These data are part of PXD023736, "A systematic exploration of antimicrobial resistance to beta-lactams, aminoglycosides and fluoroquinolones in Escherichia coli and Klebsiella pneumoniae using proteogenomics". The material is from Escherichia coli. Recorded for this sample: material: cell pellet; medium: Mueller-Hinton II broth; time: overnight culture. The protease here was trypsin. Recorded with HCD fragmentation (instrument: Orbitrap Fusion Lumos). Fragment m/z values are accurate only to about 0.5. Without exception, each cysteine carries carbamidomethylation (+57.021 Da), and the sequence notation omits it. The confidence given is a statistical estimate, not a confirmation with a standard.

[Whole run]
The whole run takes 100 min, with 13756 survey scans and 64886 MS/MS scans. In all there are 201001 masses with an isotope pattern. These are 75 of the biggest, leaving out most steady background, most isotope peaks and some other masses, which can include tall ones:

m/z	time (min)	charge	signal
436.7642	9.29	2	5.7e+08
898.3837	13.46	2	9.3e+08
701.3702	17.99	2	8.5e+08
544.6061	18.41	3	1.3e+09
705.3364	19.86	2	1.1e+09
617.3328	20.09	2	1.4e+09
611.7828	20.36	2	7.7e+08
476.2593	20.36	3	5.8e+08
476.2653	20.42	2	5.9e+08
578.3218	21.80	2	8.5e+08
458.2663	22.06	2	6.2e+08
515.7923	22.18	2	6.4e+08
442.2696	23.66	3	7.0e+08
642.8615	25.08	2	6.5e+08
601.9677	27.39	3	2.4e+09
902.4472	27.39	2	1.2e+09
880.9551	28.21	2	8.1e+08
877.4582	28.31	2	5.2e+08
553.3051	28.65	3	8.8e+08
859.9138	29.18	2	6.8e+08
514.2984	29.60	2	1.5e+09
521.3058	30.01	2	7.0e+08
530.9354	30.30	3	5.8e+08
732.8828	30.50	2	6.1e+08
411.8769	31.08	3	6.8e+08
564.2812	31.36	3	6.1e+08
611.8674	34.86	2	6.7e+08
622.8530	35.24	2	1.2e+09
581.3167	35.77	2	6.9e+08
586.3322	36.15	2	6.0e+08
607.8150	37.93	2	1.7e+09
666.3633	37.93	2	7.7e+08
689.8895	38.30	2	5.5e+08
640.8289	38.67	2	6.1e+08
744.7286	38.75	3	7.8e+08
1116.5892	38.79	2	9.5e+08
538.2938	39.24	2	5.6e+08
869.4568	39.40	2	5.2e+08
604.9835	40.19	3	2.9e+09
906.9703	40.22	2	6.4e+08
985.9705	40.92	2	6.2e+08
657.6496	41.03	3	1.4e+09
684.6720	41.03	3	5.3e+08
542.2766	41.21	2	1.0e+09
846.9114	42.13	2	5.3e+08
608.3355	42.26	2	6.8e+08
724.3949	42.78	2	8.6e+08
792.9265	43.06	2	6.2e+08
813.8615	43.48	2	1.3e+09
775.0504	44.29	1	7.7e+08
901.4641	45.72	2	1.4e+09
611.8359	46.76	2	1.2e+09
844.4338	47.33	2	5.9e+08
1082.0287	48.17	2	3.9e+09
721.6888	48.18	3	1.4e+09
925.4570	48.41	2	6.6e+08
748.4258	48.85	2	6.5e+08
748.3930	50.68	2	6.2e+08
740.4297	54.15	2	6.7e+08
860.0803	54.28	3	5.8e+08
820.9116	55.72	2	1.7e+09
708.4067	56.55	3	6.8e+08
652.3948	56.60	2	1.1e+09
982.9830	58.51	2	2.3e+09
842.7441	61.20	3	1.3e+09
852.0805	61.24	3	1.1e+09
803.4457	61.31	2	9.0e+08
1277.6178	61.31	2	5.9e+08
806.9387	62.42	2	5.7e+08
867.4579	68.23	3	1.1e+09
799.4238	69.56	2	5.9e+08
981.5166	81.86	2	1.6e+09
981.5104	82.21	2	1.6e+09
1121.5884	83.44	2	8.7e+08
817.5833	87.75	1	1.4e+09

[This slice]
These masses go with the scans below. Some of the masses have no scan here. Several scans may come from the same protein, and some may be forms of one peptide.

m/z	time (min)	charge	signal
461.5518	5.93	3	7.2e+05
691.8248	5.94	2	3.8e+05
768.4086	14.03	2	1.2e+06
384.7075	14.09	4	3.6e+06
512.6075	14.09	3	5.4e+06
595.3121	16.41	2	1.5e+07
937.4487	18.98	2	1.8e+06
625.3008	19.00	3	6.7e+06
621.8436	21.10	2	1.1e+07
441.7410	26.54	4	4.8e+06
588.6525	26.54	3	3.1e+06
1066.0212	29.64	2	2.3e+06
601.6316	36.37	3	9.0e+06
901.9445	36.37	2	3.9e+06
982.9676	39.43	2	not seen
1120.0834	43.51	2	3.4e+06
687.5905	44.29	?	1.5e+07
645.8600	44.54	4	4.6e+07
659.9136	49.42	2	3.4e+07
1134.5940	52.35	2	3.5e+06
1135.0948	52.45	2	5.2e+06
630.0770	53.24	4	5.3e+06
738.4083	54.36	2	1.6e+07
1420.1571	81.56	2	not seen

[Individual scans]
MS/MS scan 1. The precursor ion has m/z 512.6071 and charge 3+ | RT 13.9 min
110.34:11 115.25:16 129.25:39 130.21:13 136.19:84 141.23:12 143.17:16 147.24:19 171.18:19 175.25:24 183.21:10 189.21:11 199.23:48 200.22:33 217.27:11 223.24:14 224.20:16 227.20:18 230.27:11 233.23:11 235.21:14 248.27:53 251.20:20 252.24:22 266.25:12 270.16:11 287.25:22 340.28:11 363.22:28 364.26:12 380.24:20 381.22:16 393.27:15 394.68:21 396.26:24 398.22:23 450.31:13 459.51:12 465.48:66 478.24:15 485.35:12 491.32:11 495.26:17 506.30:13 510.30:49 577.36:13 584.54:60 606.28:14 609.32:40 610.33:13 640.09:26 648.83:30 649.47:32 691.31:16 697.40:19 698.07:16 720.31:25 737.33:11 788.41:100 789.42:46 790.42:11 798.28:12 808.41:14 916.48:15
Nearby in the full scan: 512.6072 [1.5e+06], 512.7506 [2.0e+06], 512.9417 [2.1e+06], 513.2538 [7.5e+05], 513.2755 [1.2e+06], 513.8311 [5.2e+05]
Best match: AAPEGGHKPNALFAR
Probability correct: 0.99
Runners-up: none in contention
Peaks accounted for: 143.17 (b(2)), 175.25 (y(1)), 393.27 (y(3)), 394.68 (y(7)++), 465.48 (y(13)+++), 506.30 (y(4)), 577.36 (y(5)), 584.54 (y(11)++), 648.83 (y(12)++), 691.31 (y(6)), 697.40 (y(13)++), 788.41 (y(7)), 789.42 (y(7) isotope), 916.48 (y(8))

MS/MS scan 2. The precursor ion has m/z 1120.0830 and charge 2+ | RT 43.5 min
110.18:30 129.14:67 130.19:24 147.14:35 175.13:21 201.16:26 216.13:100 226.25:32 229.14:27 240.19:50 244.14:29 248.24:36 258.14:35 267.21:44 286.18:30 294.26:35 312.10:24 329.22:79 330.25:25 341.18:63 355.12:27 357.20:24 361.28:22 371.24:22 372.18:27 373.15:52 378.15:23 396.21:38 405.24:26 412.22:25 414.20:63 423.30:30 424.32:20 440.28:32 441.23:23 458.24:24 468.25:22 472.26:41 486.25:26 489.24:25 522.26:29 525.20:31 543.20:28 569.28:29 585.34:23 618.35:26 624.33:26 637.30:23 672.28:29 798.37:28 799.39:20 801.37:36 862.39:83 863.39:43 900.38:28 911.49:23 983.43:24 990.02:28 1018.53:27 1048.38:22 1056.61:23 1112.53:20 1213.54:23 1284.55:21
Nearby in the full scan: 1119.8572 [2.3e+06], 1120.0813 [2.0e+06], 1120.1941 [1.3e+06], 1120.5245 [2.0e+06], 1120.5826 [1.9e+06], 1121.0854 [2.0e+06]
Best match: LSGVEVSGNLAGHSAEIEQLTK
Probability correct: 0.99
Runners-up: none in contention
Peaks accounted for: 110.18 (imm. H), 129.14 (y(1)-H2O), 147.14 (y(1)), 201.16 (b(2)), 240.19 (b(3)-H2O), 248.24 (y(2)), 258.14 (b(3)), 329.22 (a(4)), 357.20 (b(4)), 361.28 (y(3)), 458.24 (a(5)), 468.25 (b(5)-H2O), 486.25 (b(5)), 489.24 (y(4)), 585.34 (b(6)), 618.35 (y(5)), 672.28 (b(7)), 1018.53 (y(9)), 1056.61 (a(12))

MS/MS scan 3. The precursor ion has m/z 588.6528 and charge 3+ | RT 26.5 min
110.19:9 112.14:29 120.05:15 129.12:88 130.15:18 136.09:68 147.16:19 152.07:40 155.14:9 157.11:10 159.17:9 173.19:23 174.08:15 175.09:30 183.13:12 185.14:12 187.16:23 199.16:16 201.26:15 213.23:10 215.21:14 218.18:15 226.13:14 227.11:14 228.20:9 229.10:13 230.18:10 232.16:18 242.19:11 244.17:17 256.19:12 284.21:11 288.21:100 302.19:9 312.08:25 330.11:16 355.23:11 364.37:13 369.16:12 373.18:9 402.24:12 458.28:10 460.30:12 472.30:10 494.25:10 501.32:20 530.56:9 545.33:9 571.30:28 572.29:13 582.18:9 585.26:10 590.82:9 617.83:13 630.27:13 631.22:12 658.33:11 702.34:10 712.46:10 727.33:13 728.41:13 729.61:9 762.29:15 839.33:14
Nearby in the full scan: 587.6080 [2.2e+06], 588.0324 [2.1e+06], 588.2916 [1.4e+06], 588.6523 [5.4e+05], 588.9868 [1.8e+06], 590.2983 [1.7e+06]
Best match: IKVEDQLVHAHFEAK
Probability correct: 0.99
Runners-up: none in contention
Peaks accounted for: 110.19 (imm. H), 120.05 (imm. F), 129.12 (y(1)-H2O), 147.16 (y(1)), 218.18 (y(2)), 242.19 (b(2)), 494.25 (y(4)), 585.26 (b(5)), 702.34 (y(6)), 712.46 (y(12)++), 839.33 (y(7))

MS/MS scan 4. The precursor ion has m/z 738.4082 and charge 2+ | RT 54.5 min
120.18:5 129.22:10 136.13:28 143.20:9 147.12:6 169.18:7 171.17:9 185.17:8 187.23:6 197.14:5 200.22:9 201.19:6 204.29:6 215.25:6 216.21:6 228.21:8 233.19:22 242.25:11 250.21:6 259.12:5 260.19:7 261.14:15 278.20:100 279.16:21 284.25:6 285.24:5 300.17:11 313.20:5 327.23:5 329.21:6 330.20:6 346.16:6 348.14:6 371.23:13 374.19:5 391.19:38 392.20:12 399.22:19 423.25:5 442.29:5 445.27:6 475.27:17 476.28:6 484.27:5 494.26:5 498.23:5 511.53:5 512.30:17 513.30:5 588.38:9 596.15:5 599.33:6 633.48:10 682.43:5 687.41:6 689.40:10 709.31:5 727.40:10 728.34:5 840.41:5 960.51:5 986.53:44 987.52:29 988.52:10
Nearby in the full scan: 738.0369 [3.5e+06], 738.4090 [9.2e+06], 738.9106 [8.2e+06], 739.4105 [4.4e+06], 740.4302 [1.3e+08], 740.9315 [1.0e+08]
Best match: YNLVPSDVISQIK
Probability correct: 0.99
Runners-up: none in contention
Peaks accounted for: 147.12 (y(1)), 242.25 (y(2)-H2O), 250.21 (a(2)), 261.14 (b(2)-NH3), 278.20 (b(2)), 371.23 (y(3)-NH3), 374.19 (b(3)-NH3), 391.19 (b(3)), 392.20 (b(3) isotope), 445.27 (y(8)++), 475.27 (y(4)), 476.28 (y(4) isotope), 588.38 (y(5)), 687.41 (y(6)), 986.53 (y(9)), 987.52 (y(9) isotope)

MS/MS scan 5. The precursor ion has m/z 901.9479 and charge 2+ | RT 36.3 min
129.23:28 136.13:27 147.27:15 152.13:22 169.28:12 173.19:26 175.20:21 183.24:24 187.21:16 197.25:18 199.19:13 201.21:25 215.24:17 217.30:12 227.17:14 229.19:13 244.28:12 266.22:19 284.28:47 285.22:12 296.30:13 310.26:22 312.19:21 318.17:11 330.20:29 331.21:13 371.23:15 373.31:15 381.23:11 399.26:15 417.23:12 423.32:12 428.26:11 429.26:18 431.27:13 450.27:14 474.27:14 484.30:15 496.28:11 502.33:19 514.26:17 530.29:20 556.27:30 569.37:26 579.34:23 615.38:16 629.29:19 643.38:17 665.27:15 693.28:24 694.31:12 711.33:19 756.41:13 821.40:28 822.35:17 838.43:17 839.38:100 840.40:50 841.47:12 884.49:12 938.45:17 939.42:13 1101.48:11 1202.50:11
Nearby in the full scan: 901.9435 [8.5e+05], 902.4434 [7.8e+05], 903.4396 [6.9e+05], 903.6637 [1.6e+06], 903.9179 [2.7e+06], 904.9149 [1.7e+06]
Best match: VTLDTATYVPIDDDHK
Probability correct: 0.99
Runners-up: none in contention
Peaks accounted for: 136.13 (imm. Y), 147.27 (y(1)), 173.19 (a(2)), 201.21 (b(2)), 266.22 (y(2)-H2O), 284.28 (y(2)), 296.30 (b(3)-H2O), 381.23 (y(3)-H2O), 399.26 (y(3)), 429.26 (b(4)), 496.28 (y(4)-H2O), 502.33 (a(5)), 514.26 (y(4)), 530.29 (b(5)), 629.29 (y(5)), 821.40 (y(7)-H2O), 839.38 (y(7)), 840.40 (y(7) isotope), 938.45 (y(8)), 1101.48 (y(9)), 1202.50 (y(10))

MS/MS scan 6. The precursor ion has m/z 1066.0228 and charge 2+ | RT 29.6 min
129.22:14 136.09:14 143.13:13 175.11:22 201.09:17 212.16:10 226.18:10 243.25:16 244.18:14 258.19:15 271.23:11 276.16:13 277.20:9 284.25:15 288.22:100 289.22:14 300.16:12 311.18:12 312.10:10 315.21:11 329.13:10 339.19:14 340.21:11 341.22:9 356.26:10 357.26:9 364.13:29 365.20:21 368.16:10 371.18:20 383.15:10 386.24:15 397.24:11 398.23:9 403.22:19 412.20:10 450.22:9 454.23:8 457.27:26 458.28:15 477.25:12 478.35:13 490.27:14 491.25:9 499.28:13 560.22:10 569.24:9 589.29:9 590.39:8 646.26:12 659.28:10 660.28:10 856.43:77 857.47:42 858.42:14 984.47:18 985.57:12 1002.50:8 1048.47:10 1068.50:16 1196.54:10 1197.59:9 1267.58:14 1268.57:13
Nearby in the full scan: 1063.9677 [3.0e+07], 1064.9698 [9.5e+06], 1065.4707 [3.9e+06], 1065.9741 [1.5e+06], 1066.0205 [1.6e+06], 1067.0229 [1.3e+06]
Best match: AALDAGATEAEM(+15.99)KPIQDDIR
Probability correct: 0.90
Runners-up: none in contention
Peaks accounted for: 143.13 (b(2)), 175.11 (y(1)), 288.22 (y(2)), 371.18 (b(4)), 386.24 (y(3)-NH3), 403.22 (y(3)), 499.28 (b(6)), 646.26 (y(5)), 856.43 (y(7)), 857.47 (y(7) isotope), 984.47 (y(8)), 985.57 (y(8) isotope)

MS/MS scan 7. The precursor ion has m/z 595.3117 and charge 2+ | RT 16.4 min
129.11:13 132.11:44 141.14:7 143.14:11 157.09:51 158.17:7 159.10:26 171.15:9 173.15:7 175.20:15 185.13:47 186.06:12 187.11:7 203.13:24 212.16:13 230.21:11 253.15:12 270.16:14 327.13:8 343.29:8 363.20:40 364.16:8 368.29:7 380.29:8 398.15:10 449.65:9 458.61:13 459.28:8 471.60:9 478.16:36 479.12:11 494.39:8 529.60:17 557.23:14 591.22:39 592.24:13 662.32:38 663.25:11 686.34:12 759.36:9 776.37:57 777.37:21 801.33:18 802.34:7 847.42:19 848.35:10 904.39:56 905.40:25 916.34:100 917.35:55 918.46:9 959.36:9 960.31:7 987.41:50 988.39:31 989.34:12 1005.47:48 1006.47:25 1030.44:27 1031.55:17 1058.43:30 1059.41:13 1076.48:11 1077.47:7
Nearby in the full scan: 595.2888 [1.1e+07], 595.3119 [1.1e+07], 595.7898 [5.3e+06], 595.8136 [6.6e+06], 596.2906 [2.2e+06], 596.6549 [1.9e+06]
Best match: LATGANALDTSR
Probability correct: 0.99
Runners-up: none in contention
Peaks accounted for: 157.09 (a(2) or y(1)-H2O), 175.20 (y(1)), 185.13 (b(2)), 343.29 (b(4)), 363.20 (y(3)), 364.16 (y(3) isotope), 478.16 (y(4)), 479.12 (y(4) isotope), 591.22 (y(5)), 592.24 (y(5) isotope), 662.32 (y(6)), 663.25 (y(6) isotope), 759.36 (y(7)-NH3), 776.37 (y(7)), 777.37 (y(7) isotope), 847.42 (y(8)), 848.35 (y(8) isotope), 904.39 (y(9)), 905.40 (y(9) isotope), 1005.47 (y(10)), 1006.47 (y(10) isotope), 1076.48 (y(11)), 1077.47 (y(11) isotope)

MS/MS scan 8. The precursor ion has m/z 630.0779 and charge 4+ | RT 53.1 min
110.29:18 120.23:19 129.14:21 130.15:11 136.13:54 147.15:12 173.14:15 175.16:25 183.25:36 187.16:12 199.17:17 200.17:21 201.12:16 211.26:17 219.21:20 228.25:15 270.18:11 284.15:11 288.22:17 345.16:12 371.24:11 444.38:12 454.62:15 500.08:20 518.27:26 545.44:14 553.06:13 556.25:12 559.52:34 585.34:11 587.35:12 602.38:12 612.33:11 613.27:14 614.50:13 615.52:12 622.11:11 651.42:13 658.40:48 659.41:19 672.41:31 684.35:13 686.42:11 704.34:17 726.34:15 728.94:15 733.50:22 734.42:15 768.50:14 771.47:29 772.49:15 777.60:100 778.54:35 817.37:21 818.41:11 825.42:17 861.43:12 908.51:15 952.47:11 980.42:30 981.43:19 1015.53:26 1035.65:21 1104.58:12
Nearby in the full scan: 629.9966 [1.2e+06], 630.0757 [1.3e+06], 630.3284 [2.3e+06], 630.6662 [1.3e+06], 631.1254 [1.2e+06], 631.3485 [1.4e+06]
Best match: VTLDTATYVPIDDDHKW(+3.99)VVLGR
Probability correct: 0.85
Runners-up: something else (0.15)
Peaks accounted for: 136.13 (imm. Y), 173.14 (a(2) or y(3)++), 175.16 (y(1)), 183.25 (b(2)-H2O), 345.16 (y(3)), 444.38 (y(4)), 672.41 (y(11)++), 684.35 (b(7)-H2O), 728.94 (y(12)++), 733.50 (y(6)), 777.60 (y(13)++), 861.43 (y(7)), 908.51 (y(15)++), 980.42 (y(8)-H2O), 981.43 (y(8)-H2O isotope)

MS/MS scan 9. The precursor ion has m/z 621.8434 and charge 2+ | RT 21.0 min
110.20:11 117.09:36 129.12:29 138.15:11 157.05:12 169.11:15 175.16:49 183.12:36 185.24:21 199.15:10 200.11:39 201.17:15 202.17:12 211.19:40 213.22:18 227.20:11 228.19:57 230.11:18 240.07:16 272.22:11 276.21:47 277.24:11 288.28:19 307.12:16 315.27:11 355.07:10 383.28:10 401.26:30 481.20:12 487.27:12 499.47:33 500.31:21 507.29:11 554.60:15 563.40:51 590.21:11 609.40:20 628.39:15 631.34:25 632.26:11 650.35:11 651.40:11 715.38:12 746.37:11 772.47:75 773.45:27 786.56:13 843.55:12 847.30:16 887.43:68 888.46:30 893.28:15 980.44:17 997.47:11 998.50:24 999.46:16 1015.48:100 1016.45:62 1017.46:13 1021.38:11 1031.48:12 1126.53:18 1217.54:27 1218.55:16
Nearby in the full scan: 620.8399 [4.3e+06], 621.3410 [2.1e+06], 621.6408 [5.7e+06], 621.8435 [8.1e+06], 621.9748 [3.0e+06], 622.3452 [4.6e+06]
Best match: VQQDGSQVLLR
Probability correct: 0.99
Runners-up: none in contention
Peaks accounted for: 157.05 (y(1)-H2O), 175.16 (y(1)), 200.11 (a(2)), 211.19 (b(2)-NH3), 228.19 (b(2)), 288.28 (y(2)), 383.28 (y(3)-H2O), 401.26 (y(3)), 628.39 (y(5)), 715.38 (y(6)), 772.47 (y(7)), 773.45 (y(7) isotope), 887.43 (y(8)), 888.46 (y(8) isotope), 997.47 (y(9)-H2O), 998.50 (y(9)-NH3), 999.46 (y(9)-NH3 isotope), 1015.48 (y(9)), 1016.45 (y(9) isotope), 1126.53 (y(10)-NH3)

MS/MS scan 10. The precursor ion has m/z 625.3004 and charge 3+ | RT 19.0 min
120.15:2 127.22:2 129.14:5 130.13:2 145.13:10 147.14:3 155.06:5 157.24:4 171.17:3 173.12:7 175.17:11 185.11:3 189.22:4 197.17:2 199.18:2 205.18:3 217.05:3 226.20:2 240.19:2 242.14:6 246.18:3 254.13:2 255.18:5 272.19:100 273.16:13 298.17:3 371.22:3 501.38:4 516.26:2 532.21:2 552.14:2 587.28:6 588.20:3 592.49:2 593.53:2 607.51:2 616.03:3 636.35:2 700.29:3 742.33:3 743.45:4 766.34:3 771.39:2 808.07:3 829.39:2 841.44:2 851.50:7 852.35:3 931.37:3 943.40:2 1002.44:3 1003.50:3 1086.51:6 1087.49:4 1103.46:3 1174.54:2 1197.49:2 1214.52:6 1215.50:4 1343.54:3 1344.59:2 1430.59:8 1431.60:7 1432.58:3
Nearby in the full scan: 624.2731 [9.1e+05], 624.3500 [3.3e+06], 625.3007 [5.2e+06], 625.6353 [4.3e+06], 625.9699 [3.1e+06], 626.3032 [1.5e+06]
Best match: ATSEQSERVDALAEDPR
Probability correct: 0.99
Runners-up: none in contention
Peaks accounted for: 145.13 (a(2)), 155.06 (b(2)-H2O), 173.12 (b(2)), 175.17 (y(1)), 242.14 (b(3)-H2O), 254.13 (y(2)-H2O), 255.18 (y(2)-NH3), 272.19 (y(2)), 371.22 (b(4)-H2O), 516.26 (y(4)), 700.29 (y(6)), 743.45 (y(13)++), 771.39 (y(7)), 808.07 (y(14)++), 841.44 (b(16)-H2O++), 851.50 (y(15)++), 1086.51 (b(10)-NH3), 1087.49 (b(10)-NH3 isotope), 1103.46 (b(10)), 1174.54 (b(11))

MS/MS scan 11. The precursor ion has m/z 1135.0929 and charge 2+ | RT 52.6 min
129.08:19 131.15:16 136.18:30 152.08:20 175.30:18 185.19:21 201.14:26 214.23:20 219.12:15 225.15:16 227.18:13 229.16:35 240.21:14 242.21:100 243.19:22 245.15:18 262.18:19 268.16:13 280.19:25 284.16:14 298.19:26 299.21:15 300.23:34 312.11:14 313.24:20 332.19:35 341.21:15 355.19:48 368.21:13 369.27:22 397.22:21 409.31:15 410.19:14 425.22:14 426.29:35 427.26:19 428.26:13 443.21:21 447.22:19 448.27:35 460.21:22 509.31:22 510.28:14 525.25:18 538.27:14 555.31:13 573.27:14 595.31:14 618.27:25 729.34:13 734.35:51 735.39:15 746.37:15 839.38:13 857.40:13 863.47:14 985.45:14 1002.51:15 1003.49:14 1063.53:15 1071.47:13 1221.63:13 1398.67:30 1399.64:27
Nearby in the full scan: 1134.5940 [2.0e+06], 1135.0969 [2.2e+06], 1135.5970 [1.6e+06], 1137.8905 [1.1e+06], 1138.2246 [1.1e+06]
Best match: LQLAM(+15.99)PSLPEAVQQQGISVDK with an M+1 precursor
Probability correct: 0.50
Runners-up: LQLAM(+15.99)PSLPEAVQ(+0.98)QQGISVDK (0.20); LQLAM(+15.99)PSLPEAVQQ(+0.98)QGISVDK (0.10); something else (0.20)
Peaks accounted for, assuming the first: 129.08 (y(1)-H2O), 214.23 (a(2)), 225.15 (b(2)-NH3), 242.21 (b(2)), 245.15 (y(2)-NH3), 262.18 (y(2)), 355.19 (b(3)), 409.31 (b(4)-NH3), 426.29 (b(4)), 448.27 (y(4)), 555.31 (b(5)-H2O), 573.27 (b(5)), 618.27 (y(6)), 729.34 (a(7) or y(7)-NH3), 746.37 (y(7)), 857.40 (y(8)-NH3), 985.45 (y(9)-NH3), 1002.51 (y(9)), 1398.67 (y(13)), 1399.64 (y(13) isotope)

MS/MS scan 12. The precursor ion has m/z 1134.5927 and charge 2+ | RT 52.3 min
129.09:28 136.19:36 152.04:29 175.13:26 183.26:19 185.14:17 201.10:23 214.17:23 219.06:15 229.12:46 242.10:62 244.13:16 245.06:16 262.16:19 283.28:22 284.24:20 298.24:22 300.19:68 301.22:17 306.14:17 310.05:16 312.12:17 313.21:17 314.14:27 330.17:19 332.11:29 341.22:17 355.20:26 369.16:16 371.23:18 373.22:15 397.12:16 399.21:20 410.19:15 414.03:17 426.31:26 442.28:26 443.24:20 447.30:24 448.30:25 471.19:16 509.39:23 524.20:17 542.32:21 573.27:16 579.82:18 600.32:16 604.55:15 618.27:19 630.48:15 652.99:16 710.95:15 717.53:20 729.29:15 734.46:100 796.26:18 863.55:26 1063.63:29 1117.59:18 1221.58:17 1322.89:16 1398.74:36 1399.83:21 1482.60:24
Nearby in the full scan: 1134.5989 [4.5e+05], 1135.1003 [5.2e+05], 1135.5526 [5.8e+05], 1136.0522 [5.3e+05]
Best match: LQLAM(+15.99)PSLPEAVQQQGISVDK
Probability correct: 0.90
Runners-up: none in contention
Peaks accounted for: 129.09 (y(1)-H2O), 214.17 (a(2)), 242.10 (b(2)), 244.13 (y(2)-H2O), 262.16 (y(2)), 355.20 (b(3)), 426.31 (b(4)), 448.30 (y(4)), 573.27 (b(5)), 600.32 (y(6)-H2O), 618.27 (y(6)), 1398.74 (y(13)), 1399.83 (y(13) isotope)

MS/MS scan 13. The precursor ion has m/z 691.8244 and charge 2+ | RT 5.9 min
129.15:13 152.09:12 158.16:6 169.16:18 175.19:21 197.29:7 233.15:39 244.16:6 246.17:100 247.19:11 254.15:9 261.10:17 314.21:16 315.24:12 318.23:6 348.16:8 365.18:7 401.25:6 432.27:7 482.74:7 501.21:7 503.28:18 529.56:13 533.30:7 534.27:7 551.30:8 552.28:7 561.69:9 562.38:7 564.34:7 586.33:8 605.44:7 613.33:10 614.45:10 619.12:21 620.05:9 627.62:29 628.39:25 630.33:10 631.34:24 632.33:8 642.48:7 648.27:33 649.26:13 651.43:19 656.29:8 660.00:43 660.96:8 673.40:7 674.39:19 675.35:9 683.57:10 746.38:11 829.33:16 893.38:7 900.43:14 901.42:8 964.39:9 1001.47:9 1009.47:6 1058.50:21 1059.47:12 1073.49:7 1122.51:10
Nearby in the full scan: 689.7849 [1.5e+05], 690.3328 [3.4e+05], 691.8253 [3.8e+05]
Best match: M(+15.99)LGTAM(+15.99)DKAADAR
Probability correct: 0.99
Runners-up: none in contention
Peaks accounted for: 158.16 (y(1)-NH3), 175.19 (y(1)), 233.15 (a(2)), 246.17 (y(2)), 261.10 (b(2)), 318.23 (b(3)), 401.25 (b(4)-H2O), 432.27 (y(4)), 482.74 (y(9)++), 503.28 (y(5)), 533.30 (y(10)++), 561.69 (y(11)++), 613.33 (y(6)-H2O), 631.34 (y(6)), 632.33 (y(6) isotope), 746.38 (y(7)), 893.38 (y(8)), 964.39 (y(9)), 1122.51 (y(11))

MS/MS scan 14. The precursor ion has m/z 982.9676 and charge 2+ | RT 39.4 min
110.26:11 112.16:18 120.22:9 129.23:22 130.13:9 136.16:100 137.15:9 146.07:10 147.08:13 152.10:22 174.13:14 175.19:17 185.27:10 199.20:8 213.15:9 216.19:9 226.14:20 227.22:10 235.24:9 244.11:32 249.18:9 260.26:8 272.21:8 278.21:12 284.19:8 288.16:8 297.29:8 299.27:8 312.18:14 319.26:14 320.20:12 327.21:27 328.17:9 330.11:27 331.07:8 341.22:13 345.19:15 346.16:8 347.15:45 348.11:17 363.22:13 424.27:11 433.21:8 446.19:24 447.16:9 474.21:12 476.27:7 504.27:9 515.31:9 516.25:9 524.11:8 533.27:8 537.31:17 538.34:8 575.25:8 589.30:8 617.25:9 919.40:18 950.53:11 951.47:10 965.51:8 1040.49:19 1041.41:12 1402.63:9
Best match: NETFAPQHPDQYLSW(+3.99)K
Probability correct: 0.90
Runners-up: none in contention
Peaks accounted for: 120.22 (imm. F), 136.16 (imm. Y), 147.08 (y(1)), 216.19 (a(2)), 226.14 (b(2)-H2O), 244.11 (b(2)), 319.26 (y(2)-H2O), 327.21 (b(3)-H2O), 345.19 (b(3)), 424.27 (y(3)), 474.21 (b(4)-H2O), 537.31 (y(4)), 538.34 (y(4) isotope), 589.30 (y(9)++), 1040.49 (y(8)), 1041.41 (y(8) isotope), 1402.63 (y(11))

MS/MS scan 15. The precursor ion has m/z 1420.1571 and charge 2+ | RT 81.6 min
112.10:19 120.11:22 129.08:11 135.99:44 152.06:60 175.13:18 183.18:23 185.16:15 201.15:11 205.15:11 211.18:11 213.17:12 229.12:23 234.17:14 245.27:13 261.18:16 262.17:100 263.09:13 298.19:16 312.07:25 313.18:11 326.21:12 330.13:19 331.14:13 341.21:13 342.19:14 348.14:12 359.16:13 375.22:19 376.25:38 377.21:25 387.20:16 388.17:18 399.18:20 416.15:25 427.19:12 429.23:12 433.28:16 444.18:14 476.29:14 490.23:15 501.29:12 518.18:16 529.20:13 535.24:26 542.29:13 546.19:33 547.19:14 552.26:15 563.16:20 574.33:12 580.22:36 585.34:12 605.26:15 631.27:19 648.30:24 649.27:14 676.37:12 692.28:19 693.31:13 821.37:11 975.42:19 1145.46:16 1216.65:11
Best match: GFNNFIDPISPDELAGLAM(+15.99)ESEVDSR
Probability correct: 0.90
Runners-up: none in contention
Peaks accounted for: 120.11 (imm. F), 175.13 (y(1)), 205.15 (b(2)), 262.17 (y(2)), 359.16 (y(3)-H2O), 377.21 (y(3)), 416.15 (b(4)-NH3), 433.28 (b(4)), 476.29 (y(4)), 552.26 (a(5)), 563.16 (b(5)-NH3), 580.22 (b(5)), 605.26 (y(5)), 676.37 (b(6)-NH3), 692.28 (y(6)), 693.31 (b(6)), 821.37 (y(7))

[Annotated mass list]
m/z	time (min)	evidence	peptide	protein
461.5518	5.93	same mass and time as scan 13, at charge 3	M(+15.99)LGTAM(+15.99)DKAADAR	nrfA
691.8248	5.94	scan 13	M(+15.99)LGTAM(+15.99)DKAADAR	nrfA
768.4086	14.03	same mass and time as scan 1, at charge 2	AAPEGGHKPNALFAR	mdtF
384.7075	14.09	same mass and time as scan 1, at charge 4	AAPEGGHKPNALFAR	mdtF
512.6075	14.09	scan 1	AAPEGGHKPNALFAR	mdtF
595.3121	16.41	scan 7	LATGANALDTSR	mdtF
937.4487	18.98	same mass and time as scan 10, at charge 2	ATSEQSERVDALAEDPR	nrfA
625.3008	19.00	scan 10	ATSEQSERVDALAEDPR	nrfA
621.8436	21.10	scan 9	VQQDGSQVLLR	mdtF
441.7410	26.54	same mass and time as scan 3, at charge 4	IKVEDQLVHAHFEAK	nrfA
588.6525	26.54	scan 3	IKVEDQLVHAHFEAK	nrfA
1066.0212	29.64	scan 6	AALDAGATEAEM(+15.99)KPIQDDIR	nrfA
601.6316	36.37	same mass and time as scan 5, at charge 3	VTLDTATYVPIDDDHK	bamA
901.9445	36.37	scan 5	VTLDTATYVPIDDDHK	bamA
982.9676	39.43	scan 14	NETFAPQHPDQYLSW(+3.99)K	nrfA
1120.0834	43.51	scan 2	LSGVEVSGNLAGHSAEIEQLTK	bamA
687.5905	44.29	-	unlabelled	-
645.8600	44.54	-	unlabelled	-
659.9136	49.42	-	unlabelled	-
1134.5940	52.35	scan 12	LQLAM(+15.99)PSLPEAVQQQGISVDK	mdtF
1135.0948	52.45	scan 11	LQLAM(+15.99)PSLPEAVQQQGISVDK with an M+1 precursor (modification uncertain)	mdtF
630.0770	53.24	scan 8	VTLDTATYVPIDDDHKW(+3.99)VVLGR	bamA
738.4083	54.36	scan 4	YNLVPSDVISQIK	mdtF
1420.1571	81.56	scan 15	GFNNFIDPISPDELAGLAM(+15.99)ESEVDSR	roxA

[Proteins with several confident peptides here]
- Scans 1, 4, 7, 9, 11 and 12: 5 peptides of Multidrug resistance protein MdtF (mdtF, Q8X3J5). These scans cover residues 111-131, 196-208, 253-263, 293-304 and 499-513 of its 1037 residues.
- Scans 2, 5 and 8: 3 peptides of Outer membrane protein assembly factor BamA (bamA, P0A942). These scans cover residues 268-289 and 611-632 of its 810 residues.
- Scans 3, 6, 10, 13 and 14: 5 peptides of Cytochrome c-552 (nrfA, P0ABL0). These scans cover residues 42-74, 341-375 and 401-413 of its 478 residues.